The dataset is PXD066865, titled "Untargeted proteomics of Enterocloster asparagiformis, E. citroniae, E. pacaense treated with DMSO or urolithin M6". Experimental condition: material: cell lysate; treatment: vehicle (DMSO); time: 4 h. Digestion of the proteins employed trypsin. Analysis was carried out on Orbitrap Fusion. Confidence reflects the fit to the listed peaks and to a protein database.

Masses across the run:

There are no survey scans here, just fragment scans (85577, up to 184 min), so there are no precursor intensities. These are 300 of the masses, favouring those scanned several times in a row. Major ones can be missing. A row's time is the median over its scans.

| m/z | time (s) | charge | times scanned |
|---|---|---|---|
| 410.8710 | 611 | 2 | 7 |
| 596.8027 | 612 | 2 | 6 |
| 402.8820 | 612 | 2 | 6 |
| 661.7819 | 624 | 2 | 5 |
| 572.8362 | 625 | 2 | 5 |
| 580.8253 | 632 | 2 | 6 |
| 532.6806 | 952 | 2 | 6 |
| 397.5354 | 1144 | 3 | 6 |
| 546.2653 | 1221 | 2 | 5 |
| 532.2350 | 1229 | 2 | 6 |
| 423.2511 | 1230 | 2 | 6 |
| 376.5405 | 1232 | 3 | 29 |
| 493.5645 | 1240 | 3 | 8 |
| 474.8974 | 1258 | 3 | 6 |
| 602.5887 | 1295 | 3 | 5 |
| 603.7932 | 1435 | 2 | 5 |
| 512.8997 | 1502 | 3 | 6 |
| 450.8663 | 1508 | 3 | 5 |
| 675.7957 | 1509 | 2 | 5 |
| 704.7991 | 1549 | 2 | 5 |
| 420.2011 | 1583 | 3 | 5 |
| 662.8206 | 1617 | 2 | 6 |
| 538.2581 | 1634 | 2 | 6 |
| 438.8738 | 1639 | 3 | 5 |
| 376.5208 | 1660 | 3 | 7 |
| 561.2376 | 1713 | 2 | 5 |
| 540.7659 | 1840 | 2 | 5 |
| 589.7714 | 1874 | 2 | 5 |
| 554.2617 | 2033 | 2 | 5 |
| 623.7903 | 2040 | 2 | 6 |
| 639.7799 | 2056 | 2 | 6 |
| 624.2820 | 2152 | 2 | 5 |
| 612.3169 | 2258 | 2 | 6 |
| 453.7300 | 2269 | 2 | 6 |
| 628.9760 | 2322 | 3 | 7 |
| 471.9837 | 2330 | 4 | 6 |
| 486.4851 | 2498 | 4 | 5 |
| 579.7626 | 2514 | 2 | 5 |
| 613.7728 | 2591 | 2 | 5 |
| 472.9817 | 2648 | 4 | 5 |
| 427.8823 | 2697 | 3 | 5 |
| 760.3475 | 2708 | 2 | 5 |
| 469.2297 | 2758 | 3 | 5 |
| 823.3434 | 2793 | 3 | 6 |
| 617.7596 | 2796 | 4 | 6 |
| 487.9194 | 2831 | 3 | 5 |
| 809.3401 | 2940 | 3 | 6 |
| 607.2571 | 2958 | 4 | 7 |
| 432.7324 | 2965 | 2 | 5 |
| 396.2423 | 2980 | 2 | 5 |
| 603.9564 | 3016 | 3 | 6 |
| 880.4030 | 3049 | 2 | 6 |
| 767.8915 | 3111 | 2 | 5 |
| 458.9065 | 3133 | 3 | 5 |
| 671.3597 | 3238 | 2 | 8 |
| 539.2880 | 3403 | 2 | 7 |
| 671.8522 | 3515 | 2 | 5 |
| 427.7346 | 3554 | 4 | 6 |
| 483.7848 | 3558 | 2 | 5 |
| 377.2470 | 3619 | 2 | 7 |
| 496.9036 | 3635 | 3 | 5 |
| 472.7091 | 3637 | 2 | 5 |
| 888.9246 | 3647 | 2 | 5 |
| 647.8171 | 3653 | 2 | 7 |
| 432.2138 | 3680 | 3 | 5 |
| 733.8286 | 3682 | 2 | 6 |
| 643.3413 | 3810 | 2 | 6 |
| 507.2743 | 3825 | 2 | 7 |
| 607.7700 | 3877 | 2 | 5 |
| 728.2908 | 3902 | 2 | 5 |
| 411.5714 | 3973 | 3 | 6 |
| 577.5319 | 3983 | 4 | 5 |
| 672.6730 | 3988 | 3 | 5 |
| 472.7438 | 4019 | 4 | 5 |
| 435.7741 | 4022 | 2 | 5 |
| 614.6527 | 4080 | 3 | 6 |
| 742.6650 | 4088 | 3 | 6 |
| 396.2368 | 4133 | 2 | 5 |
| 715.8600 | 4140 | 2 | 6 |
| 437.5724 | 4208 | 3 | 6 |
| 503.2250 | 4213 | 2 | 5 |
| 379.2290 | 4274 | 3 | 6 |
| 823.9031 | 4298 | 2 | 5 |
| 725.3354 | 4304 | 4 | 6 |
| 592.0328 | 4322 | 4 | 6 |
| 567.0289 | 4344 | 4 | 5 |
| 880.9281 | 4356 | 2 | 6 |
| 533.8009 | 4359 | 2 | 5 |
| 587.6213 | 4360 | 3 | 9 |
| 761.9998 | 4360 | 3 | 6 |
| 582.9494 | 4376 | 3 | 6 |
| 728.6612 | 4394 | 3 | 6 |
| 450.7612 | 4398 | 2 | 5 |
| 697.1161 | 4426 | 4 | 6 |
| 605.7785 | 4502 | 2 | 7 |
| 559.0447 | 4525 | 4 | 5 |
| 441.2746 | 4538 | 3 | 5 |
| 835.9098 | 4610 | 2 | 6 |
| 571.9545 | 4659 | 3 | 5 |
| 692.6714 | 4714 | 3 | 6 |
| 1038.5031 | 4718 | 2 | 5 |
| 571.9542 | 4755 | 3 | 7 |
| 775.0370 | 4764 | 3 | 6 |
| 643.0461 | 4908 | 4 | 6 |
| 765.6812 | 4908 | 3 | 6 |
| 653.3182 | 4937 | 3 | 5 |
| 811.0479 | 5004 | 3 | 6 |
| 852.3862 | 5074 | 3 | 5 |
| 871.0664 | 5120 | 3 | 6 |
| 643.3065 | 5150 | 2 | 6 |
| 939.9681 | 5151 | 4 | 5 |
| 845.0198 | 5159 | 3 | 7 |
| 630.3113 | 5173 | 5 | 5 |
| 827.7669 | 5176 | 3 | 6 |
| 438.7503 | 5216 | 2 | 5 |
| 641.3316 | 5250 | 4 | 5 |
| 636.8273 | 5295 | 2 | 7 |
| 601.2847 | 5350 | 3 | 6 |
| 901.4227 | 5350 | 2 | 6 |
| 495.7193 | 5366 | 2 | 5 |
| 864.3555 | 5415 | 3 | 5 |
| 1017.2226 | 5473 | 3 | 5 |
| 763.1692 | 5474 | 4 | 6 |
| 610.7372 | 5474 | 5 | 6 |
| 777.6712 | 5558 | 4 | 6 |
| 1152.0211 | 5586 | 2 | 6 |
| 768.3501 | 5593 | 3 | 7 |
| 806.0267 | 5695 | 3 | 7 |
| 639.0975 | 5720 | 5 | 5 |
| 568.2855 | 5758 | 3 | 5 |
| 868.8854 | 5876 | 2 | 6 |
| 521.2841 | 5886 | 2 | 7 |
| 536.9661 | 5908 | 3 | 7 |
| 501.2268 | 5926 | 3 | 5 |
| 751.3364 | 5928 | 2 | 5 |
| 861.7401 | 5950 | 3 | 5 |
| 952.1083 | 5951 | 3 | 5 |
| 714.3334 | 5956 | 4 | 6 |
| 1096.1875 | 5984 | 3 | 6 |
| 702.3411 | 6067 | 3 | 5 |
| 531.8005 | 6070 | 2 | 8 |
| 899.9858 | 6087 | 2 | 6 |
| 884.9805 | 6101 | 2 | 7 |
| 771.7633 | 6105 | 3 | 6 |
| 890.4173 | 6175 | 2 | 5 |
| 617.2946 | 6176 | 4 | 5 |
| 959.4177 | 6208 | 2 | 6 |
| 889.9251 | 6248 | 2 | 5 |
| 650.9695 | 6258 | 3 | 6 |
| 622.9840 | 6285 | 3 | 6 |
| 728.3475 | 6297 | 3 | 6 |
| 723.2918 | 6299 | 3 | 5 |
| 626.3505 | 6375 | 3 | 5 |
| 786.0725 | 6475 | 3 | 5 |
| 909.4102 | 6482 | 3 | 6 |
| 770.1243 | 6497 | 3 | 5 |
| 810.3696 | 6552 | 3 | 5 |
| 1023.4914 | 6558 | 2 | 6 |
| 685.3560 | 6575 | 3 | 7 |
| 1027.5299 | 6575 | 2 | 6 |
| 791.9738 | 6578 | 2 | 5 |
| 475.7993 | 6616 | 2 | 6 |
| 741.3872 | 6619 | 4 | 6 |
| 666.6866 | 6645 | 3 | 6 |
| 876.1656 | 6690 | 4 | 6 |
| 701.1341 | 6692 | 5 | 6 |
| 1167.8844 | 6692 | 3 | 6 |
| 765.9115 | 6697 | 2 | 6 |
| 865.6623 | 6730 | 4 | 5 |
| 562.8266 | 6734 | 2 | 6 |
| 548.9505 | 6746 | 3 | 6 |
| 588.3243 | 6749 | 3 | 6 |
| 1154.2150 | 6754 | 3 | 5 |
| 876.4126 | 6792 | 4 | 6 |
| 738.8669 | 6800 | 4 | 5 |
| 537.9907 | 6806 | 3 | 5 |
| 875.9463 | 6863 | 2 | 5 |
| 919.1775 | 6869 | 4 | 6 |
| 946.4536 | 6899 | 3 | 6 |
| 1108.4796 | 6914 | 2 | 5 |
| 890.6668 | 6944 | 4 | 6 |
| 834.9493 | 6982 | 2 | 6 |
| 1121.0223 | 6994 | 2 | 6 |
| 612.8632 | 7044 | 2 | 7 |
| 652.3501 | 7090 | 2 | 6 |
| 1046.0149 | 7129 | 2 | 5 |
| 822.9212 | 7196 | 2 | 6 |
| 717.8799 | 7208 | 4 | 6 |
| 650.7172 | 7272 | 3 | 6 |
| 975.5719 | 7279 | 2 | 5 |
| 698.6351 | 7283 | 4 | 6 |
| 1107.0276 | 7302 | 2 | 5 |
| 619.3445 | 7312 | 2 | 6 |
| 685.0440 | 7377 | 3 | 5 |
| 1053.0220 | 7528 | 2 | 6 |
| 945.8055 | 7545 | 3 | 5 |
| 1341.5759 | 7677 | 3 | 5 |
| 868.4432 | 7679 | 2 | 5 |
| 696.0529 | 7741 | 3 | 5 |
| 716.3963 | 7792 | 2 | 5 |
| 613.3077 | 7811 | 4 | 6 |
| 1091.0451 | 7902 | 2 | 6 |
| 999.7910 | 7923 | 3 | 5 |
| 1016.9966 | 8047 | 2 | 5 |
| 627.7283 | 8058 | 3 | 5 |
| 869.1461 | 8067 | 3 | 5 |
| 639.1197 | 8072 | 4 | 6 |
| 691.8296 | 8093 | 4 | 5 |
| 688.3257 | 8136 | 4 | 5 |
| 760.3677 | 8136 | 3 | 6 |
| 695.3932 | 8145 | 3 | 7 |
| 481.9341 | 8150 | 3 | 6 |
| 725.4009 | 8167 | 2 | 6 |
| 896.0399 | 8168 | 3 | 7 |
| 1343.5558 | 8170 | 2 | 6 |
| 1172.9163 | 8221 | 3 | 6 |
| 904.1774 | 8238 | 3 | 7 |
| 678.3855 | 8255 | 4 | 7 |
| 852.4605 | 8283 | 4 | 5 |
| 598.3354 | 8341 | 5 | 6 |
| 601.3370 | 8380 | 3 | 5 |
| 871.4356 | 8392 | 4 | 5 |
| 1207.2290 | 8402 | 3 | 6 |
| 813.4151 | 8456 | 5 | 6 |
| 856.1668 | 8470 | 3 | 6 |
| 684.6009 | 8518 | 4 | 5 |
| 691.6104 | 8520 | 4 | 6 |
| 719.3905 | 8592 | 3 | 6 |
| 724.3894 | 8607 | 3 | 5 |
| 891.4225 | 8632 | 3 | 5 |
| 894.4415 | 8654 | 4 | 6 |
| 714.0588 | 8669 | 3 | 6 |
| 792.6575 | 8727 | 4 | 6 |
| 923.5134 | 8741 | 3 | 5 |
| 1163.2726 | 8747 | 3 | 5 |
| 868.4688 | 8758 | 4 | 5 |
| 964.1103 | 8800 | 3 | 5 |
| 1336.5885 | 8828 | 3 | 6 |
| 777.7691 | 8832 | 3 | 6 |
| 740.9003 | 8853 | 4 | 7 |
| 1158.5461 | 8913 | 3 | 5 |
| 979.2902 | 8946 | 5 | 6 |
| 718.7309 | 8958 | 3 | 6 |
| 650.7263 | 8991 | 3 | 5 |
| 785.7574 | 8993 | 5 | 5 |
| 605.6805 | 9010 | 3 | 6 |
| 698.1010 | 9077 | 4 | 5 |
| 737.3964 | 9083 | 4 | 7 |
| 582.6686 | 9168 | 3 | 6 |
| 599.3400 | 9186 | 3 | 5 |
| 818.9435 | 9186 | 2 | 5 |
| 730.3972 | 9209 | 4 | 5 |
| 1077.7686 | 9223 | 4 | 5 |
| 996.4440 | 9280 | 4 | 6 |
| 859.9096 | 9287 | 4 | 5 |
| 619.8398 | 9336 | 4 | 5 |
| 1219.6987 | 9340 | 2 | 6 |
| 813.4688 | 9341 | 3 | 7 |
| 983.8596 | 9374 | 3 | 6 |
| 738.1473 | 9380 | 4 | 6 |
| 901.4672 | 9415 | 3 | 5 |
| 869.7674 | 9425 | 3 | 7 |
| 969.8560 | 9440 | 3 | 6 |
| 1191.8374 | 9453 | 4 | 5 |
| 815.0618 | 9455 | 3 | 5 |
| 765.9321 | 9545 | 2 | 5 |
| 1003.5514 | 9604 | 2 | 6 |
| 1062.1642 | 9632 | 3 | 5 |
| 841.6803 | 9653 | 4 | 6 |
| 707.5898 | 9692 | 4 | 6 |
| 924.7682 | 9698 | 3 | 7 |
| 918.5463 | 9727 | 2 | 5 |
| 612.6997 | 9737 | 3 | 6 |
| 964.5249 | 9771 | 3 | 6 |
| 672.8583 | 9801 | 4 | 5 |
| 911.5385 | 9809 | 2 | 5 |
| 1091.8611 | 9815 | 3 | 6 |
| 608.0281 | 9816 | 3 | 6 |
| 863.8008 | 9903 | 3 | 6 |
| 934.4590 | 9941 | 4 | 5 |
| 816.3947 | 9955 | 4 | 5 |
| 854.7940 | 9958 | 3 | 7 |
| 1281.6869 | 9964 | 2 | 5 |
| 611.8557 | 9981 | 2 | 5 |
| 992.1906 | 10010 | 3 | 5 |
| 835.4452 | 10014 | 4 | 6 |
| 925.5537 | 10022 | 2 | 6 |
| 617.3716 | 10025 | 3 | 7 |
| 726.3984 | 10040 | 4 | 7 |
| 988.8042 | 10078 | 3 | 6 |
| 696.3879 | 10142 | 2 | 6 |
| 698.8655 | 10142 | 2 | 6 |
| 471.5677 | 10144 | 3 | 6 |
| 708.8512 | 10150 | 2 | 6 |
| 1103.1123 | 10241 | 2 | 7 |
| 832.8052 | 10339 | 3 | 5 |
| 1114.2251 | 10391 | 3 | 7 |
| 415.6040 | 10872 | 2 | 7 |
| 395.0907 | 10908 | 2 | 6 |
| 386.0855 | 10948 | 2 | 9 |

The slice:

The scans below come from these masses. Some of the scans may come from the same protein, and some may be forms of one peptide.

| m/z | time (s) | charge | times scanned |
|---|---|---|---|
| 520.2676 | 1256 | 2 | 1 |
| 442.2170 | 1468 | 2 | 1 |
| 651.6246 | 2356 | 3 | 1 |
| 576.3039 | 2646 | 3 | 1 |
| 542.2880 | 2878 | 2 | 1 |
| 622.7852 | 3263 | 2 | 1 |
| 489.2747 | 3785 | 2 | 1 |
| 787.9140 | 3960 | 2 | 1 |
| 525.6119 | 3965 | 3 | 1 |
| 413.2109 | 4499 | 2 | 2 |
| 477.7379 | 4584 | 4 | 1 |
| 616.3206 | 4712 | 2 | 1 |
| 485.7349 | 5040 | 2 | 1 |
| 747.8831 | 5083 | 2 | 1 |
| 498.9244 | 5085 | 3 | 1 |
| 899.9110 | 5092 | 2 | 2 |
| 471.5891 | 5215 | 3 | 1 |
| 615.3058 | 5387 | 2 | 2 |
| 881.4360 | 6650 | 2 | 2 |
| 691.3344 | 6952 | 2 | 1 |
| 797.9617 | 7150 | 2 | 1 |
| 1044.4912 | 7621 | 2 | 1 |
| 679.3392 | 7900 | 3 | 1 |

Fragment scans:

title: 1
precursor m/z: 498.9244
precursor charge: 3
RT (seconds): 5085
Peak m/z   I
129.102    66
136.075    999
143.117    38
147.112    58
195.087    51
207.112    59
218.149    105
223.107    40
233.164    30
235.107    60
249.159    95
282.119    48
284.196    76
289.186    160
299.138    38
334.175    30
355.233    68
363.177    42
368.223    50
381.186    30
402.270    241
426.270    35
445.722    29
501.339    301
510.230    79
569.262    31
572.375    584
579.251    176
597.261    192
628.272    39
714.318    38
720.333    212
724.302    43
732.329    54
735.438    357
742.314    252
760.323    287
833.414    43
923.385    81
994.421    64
Top hit: GHSVESYYAVLAAK
Probability: 0.99
Other contenders: none in contention
What each peak is:
* 147.112 = y1
* 218.149 = y2
* 289.186 = y3
* 402.270 = y4
* 501.339 = y5
* 572.375 = y6
* 735.438 = y7
* 368.223 = y7 2+
* 195.087 = b2
* 282.119 = b3
* 381.186 = b4
* 510.230 = b5
* 597.261 = b6
* 299.138 = b6 2+
* 760.323 = b7
* 923.385 = b8
* 994.421 = b9
* 129.102 = y1-H2O
* 363.177 = b4-H2O
* 579.251 = b6-H2O
* 742.314 = b7-H2O
* 732.329 = a7
* 207.112 = internal YA-CO
* 235.107 = internal YA
* 284.196 = internal AVL
* 334.175 = internal YAV
* 355.233 = internal AVLA
* 136.075 = Imm-Y

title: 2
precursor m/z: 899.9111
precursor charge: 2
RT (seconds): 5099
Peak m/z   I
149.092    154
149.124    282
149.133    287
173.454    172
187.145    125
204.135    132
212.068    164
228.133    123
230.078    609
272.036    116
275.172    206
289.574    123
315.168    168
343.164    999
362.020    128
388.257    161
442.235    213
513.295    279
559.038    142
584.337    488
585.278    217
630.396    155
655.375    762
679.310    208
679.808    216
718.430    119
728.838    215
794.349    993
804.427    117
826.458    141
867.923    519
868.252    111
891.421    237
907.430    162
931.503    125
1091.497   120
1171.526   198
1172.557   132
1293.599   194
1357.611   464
Top hit: no confident match

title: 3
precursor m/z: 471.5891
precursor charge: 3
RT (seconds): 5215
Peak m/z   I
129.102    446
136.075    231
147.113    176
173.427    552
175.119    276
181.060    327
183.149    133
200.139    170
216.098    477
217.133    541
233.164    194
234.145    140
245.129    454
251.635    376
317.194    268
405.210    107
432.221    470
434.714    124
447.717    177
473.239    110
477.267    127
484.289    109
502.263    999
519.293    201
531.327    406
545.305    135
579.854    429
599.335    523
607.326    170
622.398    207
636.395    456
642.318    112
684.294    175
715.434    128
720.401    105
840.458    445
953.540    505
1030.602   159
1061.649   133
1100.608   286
Top hit: SQPFIDLQHISK
Probability: 0.99
Other contenders: none in contention
What each peak is:
* 147.113 = y1
* 234.145 = y2
* 484.289 = y4
* 840.458 = y7
* 953.540 = y8
* 1100.608 = y9
* 599.335 = y10 2+
* 216.098 = b2
* 129.102 = y1-H2O
* 473.239 = internal PFID

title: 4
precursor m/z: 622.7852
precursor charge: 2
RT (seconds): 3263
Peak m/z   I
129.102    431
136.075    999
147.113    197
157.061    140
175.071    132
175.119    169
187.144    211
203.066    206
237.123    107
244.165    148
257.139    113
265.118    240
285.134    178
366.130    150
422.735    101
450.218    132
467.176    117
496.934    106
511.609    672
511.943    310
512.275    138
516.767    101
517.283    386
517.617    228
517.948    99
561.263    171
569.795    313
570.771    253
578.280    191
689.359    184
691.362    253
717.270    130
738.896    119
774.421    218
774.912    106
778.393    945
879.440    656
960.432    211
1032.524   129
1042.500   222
Top hit: SDYTSLQDSTK
Probability: 0.99
Other contenders: none in contention
What each peak is:
* 147.113 = y1
* 450.218 = y4
* 578.280 = y5
* 691.362 = y6
* 778.393 = y7
* 879.440 = y8
* 1042.500 = y9
* 203.066 = b2
* 366.130 = b3
* 467.176 = b4
* 129.102 = y1-H2O
* 175.071 = a2
* 237.123 = internal YT-CO
* 265.118 = internal YT
* 136.075 = Imm-Y

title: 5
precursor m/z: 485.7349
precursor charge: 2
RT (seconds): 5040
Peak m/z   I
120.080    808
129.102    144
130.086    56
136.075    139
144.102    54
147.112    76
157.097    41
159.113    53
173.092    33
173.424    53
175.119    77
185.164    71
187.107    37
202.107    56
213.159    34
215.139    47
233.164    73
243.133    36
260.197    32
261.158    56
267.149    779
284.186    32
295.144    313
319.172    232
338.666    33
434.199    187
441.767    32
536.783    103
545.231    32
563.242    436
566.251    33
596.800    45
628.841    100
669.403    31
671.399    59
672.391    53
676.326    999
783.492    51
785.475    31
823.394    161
Top hit: FFLEDSGR
Probability: 0.99
Other contenders: none in contention
What each peak is:
* 175.119 = y1
* 319.172 = y3
* 434.199 = y4
* 563.242 = y5
* 676.326 = y6
* 338.666 = y6 2+
* 823.394 = y7
* 295.144 = b2
* 545.231 = y5-H2O
* 267.149 = a2
* 215.139 = internal LE-CO
* 233.164 = internal FL-CO
* 243.133 = internal LE
* 261.158 = internal FL
* 120.080 = Imm-F

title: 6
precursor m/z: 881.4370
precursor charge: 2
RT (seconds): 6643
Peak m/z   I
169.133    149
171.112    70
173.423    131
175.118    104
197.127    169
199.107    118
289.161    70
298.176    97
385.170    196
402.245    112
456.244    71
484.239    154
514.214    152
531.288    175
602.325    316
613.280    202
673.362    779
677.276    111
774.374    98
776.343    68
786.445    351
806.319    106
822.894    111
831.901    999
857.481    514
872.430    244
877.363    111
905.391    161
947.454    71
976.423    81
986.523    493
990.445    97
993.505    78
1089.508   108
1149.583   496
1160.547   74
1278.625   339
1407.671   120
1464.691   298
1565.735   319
Top hit: VPTGEEYEAIAAELNR
Probability: 0.99
Other contenders: none in contention
What each peak is:
* 175.118 = y1
* 289.161 = y2
* 402.245 = y3
* 531.288 = y4
* 602.325 = y5
* 673.362 = y6
* 786.445 = y7
* 857.481 = y8
* 986.523 = y9
* 1149.583 = y10
* 1278.625 = y11
* 1407.671 = y12
* 1464.691 = y13
* 1565.735 = y14
* 831.901 = y15 2+
* 197.127 = b2
* 298.176 = b3
* 484.239 = b5
* 613.280 = b6
* 776.343 = b7
* 905.391 = b8
* 976.423 = b9
* 1089.508 = b10
* 1160.547 = b11
* 774.374 = y14-H2O 2+
* 822.894 = y15-H2O 2+
* 169.133 = a2
* 456.244 = a5
* 872.430 = parent-H2O 2+
* 171.112 = internal PT-CO
* 199.107 = internal PT
* 385.170 = internal PTGE
* 514.214 = internal PTGEE
* 677.276 = internal PTGEEY

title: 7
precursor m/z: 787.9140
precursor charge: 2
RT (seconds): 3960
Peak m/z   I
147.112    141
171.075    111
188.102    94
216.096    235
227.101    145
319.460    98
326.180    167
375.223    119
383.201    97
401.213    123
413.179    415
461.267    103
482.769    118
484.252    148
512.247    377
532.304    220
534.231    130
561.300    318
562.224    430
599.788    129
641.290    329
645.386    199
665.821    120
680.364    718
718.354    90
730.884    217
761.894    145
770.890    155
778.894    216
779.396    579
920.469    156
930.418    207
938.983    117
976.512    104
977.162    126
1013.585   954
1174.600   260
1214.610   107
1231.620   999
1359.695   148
Top hit: NTKGC[+58.0055]PTAVIANTVK
Probability: 0.90
Other contenders: none in contention
What each peak is:
* 147.112 = y1
* 461.267 = y4
* 532.304 = y5
* 645.386 = y6
* 1013.585 = y10
* 1174.600 = y11
* 1231.620 = y12
* 680.364 = y13 2+
* 730.884 = y14 2+
* 216.096 = b2
* 401.213 = b4
* 562.224 = b5
* 930.418 = b9
* 1214.610 = y12-NH3
* 326.180 = b3-H2O
* 383.201 = b4-H2O
* 188.102 = a2
* 534.231 = a5
* 778.894 = parent-H2O 2+
* 779.396 = parent-NH3 2+

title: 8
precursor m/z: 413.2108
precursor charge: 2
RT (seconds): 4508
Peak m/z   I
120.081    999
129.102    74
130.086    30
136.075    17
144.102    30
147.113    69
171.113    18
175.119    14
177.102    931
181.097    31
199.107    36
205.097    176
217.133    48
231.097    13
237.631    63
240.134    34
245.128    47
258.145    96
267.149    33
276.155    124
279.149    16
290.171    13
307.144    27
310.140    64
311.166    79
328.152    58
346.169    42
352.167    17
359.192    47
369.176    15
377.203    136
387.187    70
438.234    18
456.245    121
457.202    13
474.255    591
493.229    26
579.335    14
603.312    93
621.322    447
Top hit: GFFPTEK
Probability: 0.99
Other contenders: none in contention
What each peak is:
* 147.113 = y1
* 276.155 = y2
* 377.203 = y3
* 474.255 = y4
* 237.631 = y4 2+
* 621.322 = y5
* 311.166 = y5 2+
* 205.097 = b2
* 352.167 = b3
* 129.102 = y1-H2O
* 130.086 = y1-NH3
* 258.145 = y2-H2O
* 359.192 = y3-H2O
* 456.245 = y4-H2O
* 603.312 = y5-H2O
* 177.102 = a2
* 171.113 = internal PT-CO
* 181.097 = internal PT-H2O
* 199.107 = internal PT
* 217.133 = internal FP-CO
* 231.097 = internal TE
* 245.128 = internal FP
* 310.140 = internal PTE-H2O
* 328.152 = internal PTE
* 120.081 = Imm-F

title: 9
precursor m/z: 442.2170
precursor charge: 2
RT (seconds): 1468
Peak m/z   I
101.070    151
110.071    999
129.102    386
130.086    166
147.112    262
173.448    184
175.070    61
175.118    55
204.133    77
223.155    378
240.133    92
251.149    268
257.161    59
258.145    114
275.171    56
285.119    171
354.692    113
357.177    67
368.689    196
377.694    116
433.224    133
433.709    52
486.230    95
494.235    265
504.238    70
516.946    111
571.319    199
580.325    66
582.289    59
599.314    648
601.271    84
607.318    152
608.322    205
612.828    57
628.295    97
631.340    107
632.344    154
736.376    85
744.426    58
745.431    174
Top hit: none found

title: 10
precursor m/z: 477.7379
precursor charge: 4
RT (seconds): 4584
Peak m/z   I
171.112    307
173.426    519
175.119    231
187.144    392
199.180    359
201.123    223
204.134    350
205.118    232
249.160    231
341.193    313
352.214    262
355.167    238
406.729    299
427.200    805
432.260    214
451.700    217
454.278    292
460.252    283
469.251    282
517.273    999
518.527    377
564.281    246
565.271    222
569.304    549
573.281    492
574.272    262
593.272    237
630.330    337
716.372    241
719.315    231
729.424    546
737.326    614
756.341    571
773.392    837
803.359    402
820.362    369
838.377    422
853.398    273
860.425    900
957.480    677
Top hit: ITTAHYYTPSGFDLHGK
Probability: 0.99
Other contenders: none in contention
What each peak is:
* 204.134 = y2
* 341.193 = y3
* 454.278 = y4
* 569.304 = y5
* 716.372 = y6
* 773.392 = y7
* 860.425 = y8
* 957.480 = y9
* 565.271 = y15 3+
* 187.144 = a2

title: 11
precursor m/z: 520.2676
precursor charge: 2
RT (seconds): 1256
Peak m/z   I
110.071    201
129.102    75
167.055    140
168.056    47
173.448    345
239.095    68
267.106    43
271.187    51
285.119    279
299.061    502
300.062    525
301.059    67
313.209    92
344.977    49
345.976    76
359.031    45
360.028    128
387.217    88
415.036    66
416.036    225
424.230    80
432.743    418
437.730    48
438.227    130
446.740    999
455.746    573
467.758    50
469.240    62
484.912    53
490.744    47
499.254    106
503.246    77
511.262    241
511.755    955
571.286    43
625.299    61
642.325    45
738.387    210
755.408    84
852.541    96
Top hit: RREEALHE
Probability: 0.98
Other contenders: none in contention
What each peak is:
* 285.119 = y2
* 469.240 = y4
* 313.209 = b2
* 642.325 = b5
* 755.408 = b6
* 446.740 = b7 2+
* 267.106 = y2-H2O
* 625.299 = b5-NH3
* 738.387 = b6-NH3
* 437.730 = b7-H2O 2+
* 438.227 = b7-NH3 2+
* 511.262 = parent-H2O 2+
* 511.755 = parent-NH3 2+
* 110.071 = Imm-H

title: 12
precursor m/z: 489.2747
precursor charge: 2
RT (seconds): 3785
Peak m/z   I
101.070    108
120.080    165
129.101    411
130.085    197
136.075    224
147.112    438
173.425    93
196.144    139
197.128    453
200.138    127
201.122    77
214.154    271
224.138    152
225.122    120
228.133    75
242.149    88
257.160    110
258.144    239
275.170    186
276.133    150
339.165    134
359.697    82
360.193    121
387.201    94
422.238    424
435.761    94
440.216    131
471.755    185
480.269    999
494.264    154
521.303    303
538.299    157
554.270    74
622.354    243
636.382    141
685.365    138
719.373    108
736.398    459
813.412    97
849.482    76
Top hit: QLNTVFQK
Probability: 0.99
Other contenders: none in contention
What each peak is:
* 147.112 = y1
* 275.170 = y2
* 422.238 = y3
* 521.303 = y4
* 622.354 = y5
* 736.398 = y6
* 849.482 = y7
* 242.149 = b2
* 129.101 = y1-H2O
* 130.085 = y1-NH3
* 257.160 = y2-H2O
* 258.144 = y2-NH3
* 719.373 = y6-NH3
* 359.697 = y6-H2O 2+
* 360.193 = y6-NH3 2+
* 224.138 = b2-H2O
* 225.122 = b2-NH3
* 339.165 = b3-NH3
* 440.216 = b4-NH3
* 538.299 = b5-H2O
* 685.365 = b6-H2O
* 813.412 = b7-H2O
* 101.070 = a1
* 214.154 = a2
* 480.269 = parent-H2O 2+
* 200.138 = internal LN-CO
* 201.122 = internal TV
* 228.133 = internal LN
* 276.133 = internal FQ
* 120.080 = Imm-F

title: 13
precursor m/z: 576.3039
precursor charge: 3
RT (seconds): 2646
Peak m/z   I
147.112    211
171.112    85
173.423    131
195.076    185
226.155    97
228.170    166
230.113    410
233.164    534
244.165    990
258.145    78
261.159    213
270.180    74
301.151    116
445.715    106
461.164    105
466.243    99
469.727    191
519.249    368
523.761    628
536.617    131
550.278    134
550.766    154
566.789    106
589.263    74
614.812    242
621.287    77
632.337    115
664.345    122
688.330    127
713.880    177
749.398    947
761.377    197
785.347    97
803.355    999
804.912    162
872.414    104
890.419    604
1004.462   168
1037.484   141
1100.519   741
Top hit: TQAVVKPEEDNQIQK
Probability: 0.90
Other contenders: none in contention
What each peak is:
* 147.112 = y1
* 1100.519 = y9
* 550.766 = y9 2+
* 614.812 = y10 2+
* 664.345 = y11 2+
* 713.880 = y12 2+
* 749.398 = y13 2+
* 230.113 = b2
* 301.151 = b3
* 258.145 = y2-NH3
* 804.912 = y14-NH3 2+
* 270.180 = internal AVV
Likely also present: LFEEERAEK, charge 2, m/z 575.79; its peaks: b2 261.159, y5 632.337, y6 761.377, y7 890.419, b8 1004.462, y8 1037.484

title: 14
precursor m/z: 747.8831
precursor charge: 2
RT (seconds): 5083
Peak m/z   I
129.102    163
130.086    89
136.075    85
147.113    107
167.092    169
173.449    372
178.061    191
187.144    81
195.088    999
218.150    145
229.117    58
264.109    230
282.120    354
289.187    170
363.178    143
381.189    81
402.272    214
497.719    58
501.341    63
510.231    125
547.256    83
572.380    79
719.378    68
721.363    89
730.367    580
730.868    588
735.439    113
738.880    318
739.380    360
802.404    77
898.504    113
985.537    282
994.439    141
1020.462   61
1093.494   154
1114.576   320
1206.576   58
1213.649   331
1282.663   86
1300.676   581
The same neutral mass as scan 1, at another charge and at about the same time. Shared peaks include that scan's b9, y1, y2, y3, y4, y5, y6 and y7.
Top hit: GHSVESYYAVLAAK
Probability: 0.99
Other contenders: none in contention
What each peak is:
* 147.113 = y1
* 218.150 = y2
* 289.187 = y3
* 402.272 = y4
* 501.341 = y5
* 572.380 = y6
* 735.439 = y7
* 898.504 = y8
* 985.537 = y9
* 1114.576 = y10
* 1213.649 = y11
* 1300.676 = y12
* 719.378 = y13 2+
* 195.088 = b2
* 282.120 = b3
* 381.189 = b4
* 510.231 = b5
* 994.439 = b9
* 497.719 = b9 2+
* 1093.494 = b10
* 547.256 = b10 2+
* 1206.576 = b11
* 129.102 = y1-H2O
* 130.086 = y1-NH3
* 1282.663 = y12-H2O
* 264.109 = b3-H2O
* 363.178 = b4-H2O
* 167.092 = a2
* 738.880 = parent-H2O 2+
* 739.380 = parent-NH3 2+
* 229.117 = internal VE
* 136.075 = Imm-Y

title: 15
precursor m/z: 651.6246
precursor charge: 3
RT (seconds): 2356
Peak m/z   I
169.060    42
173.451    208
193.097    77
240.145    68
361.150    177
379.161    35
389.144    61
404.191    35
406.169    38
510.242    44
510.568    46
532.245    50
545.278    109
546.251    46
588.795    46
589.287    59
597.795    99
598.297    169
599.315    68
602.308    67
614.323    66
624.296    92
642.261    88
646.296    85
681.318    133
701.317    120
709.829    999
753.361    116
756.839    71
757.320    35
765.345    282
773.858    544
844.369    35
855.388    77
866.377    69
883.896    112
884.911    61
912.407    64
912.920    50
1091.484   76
Top hit: none found

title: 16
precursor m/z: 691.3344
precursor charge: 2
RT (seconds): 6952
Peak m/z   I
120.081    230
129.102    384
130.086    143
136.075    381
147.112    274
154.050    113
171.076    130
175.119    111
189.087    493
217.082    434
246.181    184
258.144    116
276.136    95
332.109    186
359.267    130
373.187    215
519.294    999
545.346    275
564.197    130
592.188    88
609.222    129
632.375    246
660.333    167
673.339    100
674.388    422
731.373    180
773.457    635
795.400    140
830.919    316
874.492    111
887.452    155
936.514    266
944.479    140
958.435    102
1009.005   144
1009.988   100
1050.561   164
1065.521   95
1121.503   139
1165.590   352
Top hit: SEDNYVEWLVK
Probability: 0.99
Other contenders: none in contention
What each peak is:
* 147.112 = y1
* 246.181 = y2
* 359.267 = y3
* 545.346 = y4
* 674.388 = y5
* 773.457 = y6
* 936.514 = y7
* 1050.561 = y8
* 1165.590 = y9
* 217.082 = b2
* 332.109 = b3
* 609.222 = b5
* 129.102 = y1-H2O
* 130.086 = y1-NH3
* 592.188 = b5-NH3
* 189.087 = a2
* 136.075 = Imm-Y

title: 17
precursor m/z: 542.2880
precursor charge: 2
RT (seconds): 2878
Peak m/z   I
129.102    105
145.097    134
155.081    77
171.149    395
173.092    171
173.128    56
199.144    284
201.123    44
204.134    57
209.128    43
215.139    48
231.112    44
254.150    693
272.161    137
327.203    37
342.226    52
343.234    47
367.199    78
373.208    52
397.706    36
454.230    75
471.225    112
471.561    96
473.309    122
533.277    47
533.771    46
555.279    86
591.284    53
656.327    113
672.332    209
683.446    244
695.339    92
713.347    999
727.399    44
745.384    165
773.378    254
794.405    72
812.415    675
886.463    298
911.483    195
Top hit: ATVVGTTSYGK
Probability: 0.99
Other contenders: none in contention
What each peak is:
* 204.134 = y2
* 367.199 = y3
* 454.230 = y4
* 555.279 = y5
* 656.327 = y6
* 713.347 = y7
* 812.415 = y8
* 911.483 = y9
* 173.092 = b2
* 272.161 = b3
* 129.102 = y1-H2O
* 695.339 = y7-H2O
* 794.405 = y8-H2O
* 397.706 = y8-H2O 2+
* 155.081 = b2-H2O
* 254.150 = b3-H2O
* 145.097 = a2
* 533.277 = parent-H2O 2+
* 533.771 = parent-NH3 2+
* 171.149 = internal VV-CO
* 173.128 = internal TV-CO
* 199.144 = internal VV
* 201.123 = internal TV

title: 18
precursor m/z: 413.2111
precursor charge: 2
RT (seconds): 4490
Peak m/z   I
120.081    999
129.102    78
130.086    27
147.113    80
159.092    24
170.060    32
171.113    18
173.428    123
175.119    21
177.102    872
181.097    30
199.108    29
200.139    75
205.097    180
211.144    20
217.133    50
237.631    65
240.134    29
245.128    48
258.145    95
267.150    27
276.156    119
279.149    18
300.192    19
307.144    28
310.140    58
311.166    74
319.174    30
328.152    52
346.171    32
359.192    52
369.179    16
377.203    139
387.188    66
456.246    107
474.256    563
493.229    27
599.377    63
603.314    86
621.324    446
Same precursor as scan 8 and at about the same time. Recurring here: scan 8's b2, y1, y2, y3, y4, y4 2+, y5 and y5 2+.
Top hit: GFFPTEK
Probability: 0.99
Other contenders: none in contention
What each peak is:
* 147.113 = y1
* 276.156 = y2
* 377.203 = y3
* 474.256 = y4
* 237.631 = y4 2+
* 621.324 = y5
* 311.166 = y5 2+
* 205.097 = b2
* 129.102 = y1-H2O
* 130.086 = y1-NH3
* 258.145 = y2-H2O
* 359.192 = y3-H2O
* 456.246 = y4-H2O
* 603.314 = y5-H2O
* 177.102 = a2
* 171.113 = internal PT-CO
* 181.097 = internal PT-H2O
* 199.108 = internal PT
* 217.133 = internal FP-CO
* 245.128 = internal FP
* 310.140 = internal PTE-H2O
* 328.152 = internal PTE
* 120.081 = Imm-F

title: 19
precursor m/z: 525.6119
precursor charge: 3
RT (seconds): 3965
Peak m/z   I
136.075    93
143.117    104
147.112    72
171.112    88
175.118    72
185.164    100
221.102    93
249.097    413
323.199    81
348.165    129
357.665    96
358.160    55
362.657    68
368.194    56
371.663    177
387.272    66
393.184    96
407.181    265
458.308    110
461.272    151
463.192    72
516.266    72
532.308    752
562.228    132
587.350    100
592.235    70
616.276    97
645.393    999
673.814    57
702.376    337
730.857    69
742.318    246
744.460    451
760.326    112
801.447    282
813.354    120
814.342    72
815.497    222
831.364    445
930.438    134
Same neutral mass as scan 7, at another charge and at about the same time. Shared peaks include that scan's b5, b9, y1, y4, y5 and y6.
Top hit: NTKGC[+58.0055]PTAVIANTVK
Probability: 0.90
Other contenders: none in contention
What each peak is:
* 147.112 = y1
* 461.272 = y4
* 532.308 = y5
* 645.393 = y6
* 323.199 = y6 2+
* 744.460 = y7
* 815.497 = y8
* 562.228 = b5
* 760.326 = b7
* 831.364 = b8
* 930.438 = b9
* 742.318 = b7-H2O
* 371.663 = b7-H2O 2+
* 813.354 = b8-H2O
* 814.342 = b8-NH3
* 407.181 = b8-H2O 2+
* 143.117 = internal AV-CO
* 171.112 = internal AV

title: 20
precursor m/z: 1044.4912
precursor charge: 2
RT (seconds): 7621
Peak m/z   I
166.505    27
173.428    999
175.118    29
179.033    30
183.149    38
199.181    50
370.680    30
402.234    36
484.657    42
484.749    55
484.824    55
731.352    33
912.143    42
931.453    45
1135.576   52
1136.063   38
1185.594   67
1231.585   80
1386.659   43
Top hit: unassigned

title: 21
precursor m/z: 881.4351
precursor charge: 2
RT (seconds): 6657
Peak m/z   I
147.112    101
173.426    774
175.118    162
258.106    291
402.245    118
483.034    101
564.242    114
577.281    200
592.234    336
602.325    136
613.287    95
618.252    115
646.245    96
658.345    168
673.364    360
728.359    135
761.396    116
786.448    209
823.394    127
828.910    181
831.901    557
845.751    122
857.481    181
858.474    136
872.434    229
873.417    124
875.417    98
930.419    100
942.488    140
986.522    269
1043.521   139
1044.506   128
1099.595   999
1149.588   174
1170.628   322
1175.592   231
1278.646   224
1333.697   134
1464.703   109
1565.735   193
The same precursor as scan 6 and at about the same time. Recurring here: scan 6's y7, y8, y9, y10, y11, y13, y14 and y15 2+.
Top hit: VPTGEEYEAIAAELNR
Probability: 0.99
Other contenders: none in contention
What each peak is:
* 175.118 = y1
* 402.245 = y3
* 602.325 = y5
* 673.364 = y6
* 786.448 = y7
* 857.481 = y8
* 986.522 = y9
* 1149.588 = y10
* 1278.646 = y11
* 1464.703 = y13
* 1565.735 = y14
* 831.901 = y15 2+
* 613.287 = b6
* 823.394 = y15-NH3 2+
* 872.434 = parent-H2O 2+

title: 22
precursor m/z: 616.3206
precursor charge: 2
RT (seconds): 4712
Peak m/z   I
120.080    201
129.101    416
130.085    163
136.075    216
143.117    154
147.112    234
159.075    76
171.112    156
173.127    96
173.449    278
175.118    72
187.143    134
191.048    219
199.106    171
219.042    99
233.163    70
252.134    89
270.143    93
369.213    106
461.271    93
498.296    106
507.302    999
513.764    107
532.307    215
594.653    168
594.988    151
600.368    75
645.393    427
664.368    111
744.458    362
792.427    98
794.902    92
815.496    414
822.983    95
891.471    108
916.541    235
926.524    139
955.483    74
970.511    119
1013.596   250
Compared with scan 7, this peptide measures about 343.19 Da lighter. Recurring here: scan 7's y1, y4, y5, y6 and y10. Shifted by that mass: scan 7's b5 to 219.042 (b2 here).
Top hit: GC[+58.0055]PTAVIANTVK
Probability: 0.90
Other contenders: none in contention
What each peak is:
* 147.112 = y1
* 461.271 = y4
* 532.307 = y5
* 645.393 = y6
* 744.458 = y7
* 815.496 = y8
* 916.541 = y9
* 1013.596 = y10
* 507.302 = y10 2+
* 219.042 = b2
* 129.101 = y1-H2O
* 130.085 = y1-NH3
* 498.296 = y10-H2O 2+
* 191.048 = a2
* 143.117 = internal AV-CO
* 171.112 = internal AV
* 199.106 = internal PT
* 252.134 = internal PTA-H2O
* 270.143 = internal PTA
* 369.213 = internal PTAV

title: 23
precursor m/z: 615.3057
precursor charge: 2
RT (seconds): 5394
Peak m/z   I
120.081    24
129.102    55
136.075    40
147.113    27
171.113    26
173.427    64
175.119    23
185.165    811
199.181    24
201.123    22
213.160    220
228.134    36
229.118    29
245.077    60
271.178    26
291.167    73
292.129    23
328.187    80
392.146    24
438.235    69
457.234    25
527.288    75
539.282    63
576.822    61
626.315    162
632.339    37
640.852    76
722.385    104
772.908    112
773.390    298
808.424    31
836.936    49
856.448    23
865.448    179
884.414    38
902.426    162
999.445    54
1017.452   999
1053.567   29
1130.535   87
Top hit: VIDEFSTFGSK
Probability: 0.99
Other contenders: none in contention
What each peak is:
* 147.113 = y1
* 291.167 = y3
* 438.235 = y4
* 539.282 = y5
* 626.315 = y6
* 773.390 = y7
* 902.426 = y8
* 1017.452 = y9
* 1130.535 = y10
* 213.160 = b2
* 328.187 = b3
* 457.234 = b4
* 129.102 = y1-H2O
* 884.414 = y8-H2O
* 999.445 = y9-H2O
* 185.165 = a2
* 201.123 = internal ID-CO
* 229.118 = internal ID
* 245.077 = internal DE
* 292.129 = internal FGS
* 392.146 = internal DEF
* 120.081 = Imm-F

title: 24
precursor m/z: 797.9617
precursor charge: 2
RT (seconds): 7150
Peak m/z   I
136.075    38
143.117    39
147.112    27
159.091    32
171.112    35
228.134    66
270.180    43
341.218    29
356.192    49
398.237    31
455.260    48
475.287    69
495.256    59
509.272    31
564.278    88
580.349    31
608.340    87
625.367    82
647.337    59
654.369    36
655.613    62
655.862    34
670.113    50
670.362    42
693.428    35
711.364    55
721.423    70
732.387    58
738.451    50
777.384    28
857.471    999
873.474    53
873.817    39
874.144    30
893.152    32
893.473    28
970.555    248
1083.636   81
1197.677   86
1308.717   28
Top hit: GIVQNLIPLGDGSAIK
Probability: 0.99
Other contenders: none in contention
What each peak is:
* 147.112 = y1
* 475.287 = y5
* 647.337 = y7
* 857.471 = y9
* 970.555 = y10
* 1083.636 = y11
* 1197.677 = y12
* 171.112 = b2
* 270.180 = b3
* 398.237 = b4
* 625.367 = b6
* 738.451 = b7
* 1308.717 = y13-NH3
* 654.369 = y13-H2O 2+
* 495.256 = b5-NH3
* 608.340 = b6-NH3
* 721.423 = b7-NH3
* 143.117 = a2
* 228.134 = internal VQ
* 341.218 = internal IVQ
* 356.192 = internal QNL
* 455.260 = internal IVQN

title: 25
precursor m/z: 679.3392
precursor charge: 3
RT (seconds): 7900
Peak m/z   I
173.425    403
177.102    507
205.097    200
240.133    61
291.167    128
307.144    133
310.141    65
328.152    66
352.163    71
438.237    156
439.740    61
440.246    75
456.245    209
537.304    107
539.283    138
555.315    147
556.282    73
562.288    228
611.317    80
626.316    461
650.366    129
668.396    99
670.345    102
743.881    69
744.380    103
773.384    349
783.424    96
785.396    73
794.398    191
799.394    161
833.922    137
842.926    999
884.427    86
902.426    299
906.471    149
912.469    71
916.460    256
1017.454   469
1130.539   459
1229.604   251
Relative to scan 23, this peptide measures about 806.40 Da heavier. Recurring here: scan 23's y3, y4, y5, y6, y7, y8, y9 and y10.
Top hit: GFFPTEKVIDEFSTFGSK
Probability: 0.99
Other contenders: none in contention
What each peak is:
* 291.167 = y3
* 438.237 = y4
* 539.283 = y5
* 626.316 = y6
* 773.384 = y7
* 902.426 = y8
* 1017.454 = y9
* 1130.539 = y10
* 1229.604 = y11
* 743.881 = y13 2+
* 794.398 = y14 2+
* 842.926 = y15 2+
* 562.288 = y15 3+
* 916.460 = y16 2+
* 205.097 = b2
* 352.163 = b3
* 906.471 = b8
* 670.345 = y12-H2O 2+
* 785.396 = y14-H2O 2+
* 833.922 = y15-H2O 2+
* 177.102 = a2
* 310.141 = internal PTE-H2O
* 328.152 = internal PTE
* 456.245 = internal PTEK
* 555.315 = internal PTEKV
* 668.396 = internal PTEKVI
* 744.380 = y13 2+ M+1

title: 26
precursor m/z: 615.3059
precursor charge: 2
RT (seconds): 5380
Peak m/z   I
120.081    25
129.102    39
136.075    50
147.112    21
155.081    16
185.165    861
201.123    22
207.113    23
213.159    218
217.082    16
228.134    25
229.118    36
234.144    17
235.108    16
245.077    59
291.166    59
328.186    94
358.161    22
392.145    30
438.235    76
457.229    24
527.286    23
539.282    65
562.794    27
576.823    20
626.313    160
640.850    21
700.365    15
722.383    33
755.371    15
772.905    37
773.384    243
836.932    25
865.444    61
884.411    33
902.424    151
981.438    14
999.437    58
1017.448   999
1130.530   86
The same precursor as scan 23 and at about the same time. Shared peaks include that scan's y3, y4, y5, y6, y7, y8, y9 and y10.
Top hit: VIDEFSTFGSK
Probability: 0.99
Other contenders: none in contention
What each peak is:
* 147.112 = y1
* 234.144 = y2
* 291.166 = y3
* 438.235 = y4
* 539.282 = y5
* 626.313 = y6
* 773.384 = y7
* 902.424 = y8
* 1017.448 = y9
* 1130.530 = y10
* 213.159 = b2
* 328.186 = b3
* 457.229 = b4
* 129.102 = y1-H2O
* 755.371 = y7-H2O
* 884.411 = y8-H2O
* 999.437 = y9-H2O
* 185.165 = a2
* 201.123 = internal ID-CO
* 207.113 = internal FS-CO
* 217.082 = internal DE-CO
* 229.118 = internal ID
* 235.108 = internal FS
* 245.077 = internal DE
* 358.161 = internal IDE
* 392.145 = internal DEF
* 120.081 = Imm-F

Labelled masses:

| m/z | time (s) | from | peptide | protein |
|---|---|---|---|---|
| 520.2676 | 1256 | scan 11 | RREEALHE | Transketolase (A0ABV1D3S5) |
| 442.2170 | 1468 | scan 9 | unknown | - |
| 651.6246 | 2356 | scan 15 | unknown | - |
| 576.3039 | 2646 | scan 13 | TQAVVKPEEDNQIQK | S41 family peptidase (A0ABV1DF31) |
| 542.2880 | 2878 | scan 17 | ATVVGTTSYGK | S41 family peptidase (A0ABV1DF31) |
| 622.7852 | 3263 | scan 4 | SDYTSLQDSTK | S41 family peptidase (A0ABV1DF31) |
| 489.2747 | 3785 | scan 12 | QLNTVFQK | potA |
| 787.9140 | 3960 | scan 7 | NTKGC[+58.0055]PTAVIANTVK | Transketolase (A0ABV1D3S5) |
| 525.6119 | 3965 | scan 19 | NTKGC[+58.0055]PTAVIANTVK | Transketolase (A0ABV1D3S5) |
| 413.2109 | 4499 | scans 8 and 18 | GFFPTEK | Transketolase (A0ABV1D3S5) |
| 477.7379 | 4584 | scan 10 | ITTAHYYTPSGFDLHGK | S41 family peptidase (A0ABV1DF31) |
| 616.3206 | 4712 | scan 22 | GC[+58.0055]PTAVIANTVK | Transketolase (A0ABV1D3S5) |
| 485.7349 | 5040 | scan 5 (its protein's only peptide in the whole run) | FFLEDSGR | Glycosyl hydrolase family 25 (C0CU34) (rests on one peptide) |
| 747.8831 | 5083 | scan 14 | GHSVESYYAVLAAK | Transketolase (A0ABV1D3S5) |
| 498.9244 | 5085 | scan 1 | GHSVESYYAVLAAK | Transketolase (A0ABV1D3S5) |
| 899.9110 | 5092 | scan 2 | unknown | - |
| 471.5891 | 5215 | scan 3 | SQPFIDLQHISK | potA |
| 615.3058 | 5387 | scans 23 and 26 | VIDEFSTFGSK | Transketolase (A0ABV1D3S5) |
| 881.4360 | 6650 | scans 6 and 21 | VPTGEEYEAIAAELNR | Transketolase (A0ABV1D3S5) |
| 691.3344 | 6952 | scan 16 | SEDNYVEWLVK | YcxB family protein (A0ABV2G108) |
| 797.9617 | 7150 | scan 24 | GIVQNLIPLGDGSAIK | S41 family peptidase (A0ABV1DF31) |
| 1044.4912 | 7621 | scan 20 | unknown | - |
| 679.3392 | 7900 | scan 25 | GFFPTEKVIDEFSTFGSK | Transketolase (A0ABV1D3S5) |

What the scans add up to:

- Scans 1, 6, 7, 8, 11, 14, 18, 19, 21, 22, 23, 25 and 26: 8 peptides of Transketolase (WMQ36_01990, A0ABV1D3S5, Enterocloster hominis). These scans cover residues 65-96, 222-236 and 254-277 of its 277 residues.
- Scans 3 and 12: 2 peptides of Spermidine/putrescine import ATP-binding protein PotA (potA, A0A3E2VDY8, Enterocloster citroniae). These scans cover residues 2-13 and 78-85 of its 358 residues.
- Scans 4, 10, 13, 17 and 24: 5 peptides of S41 family peptidase (WMQ36_28770, A0ABV1DF31, Enterocloster hominis). These scans cover residues 142-152, 378-421 and 437-451 of its 462 residues.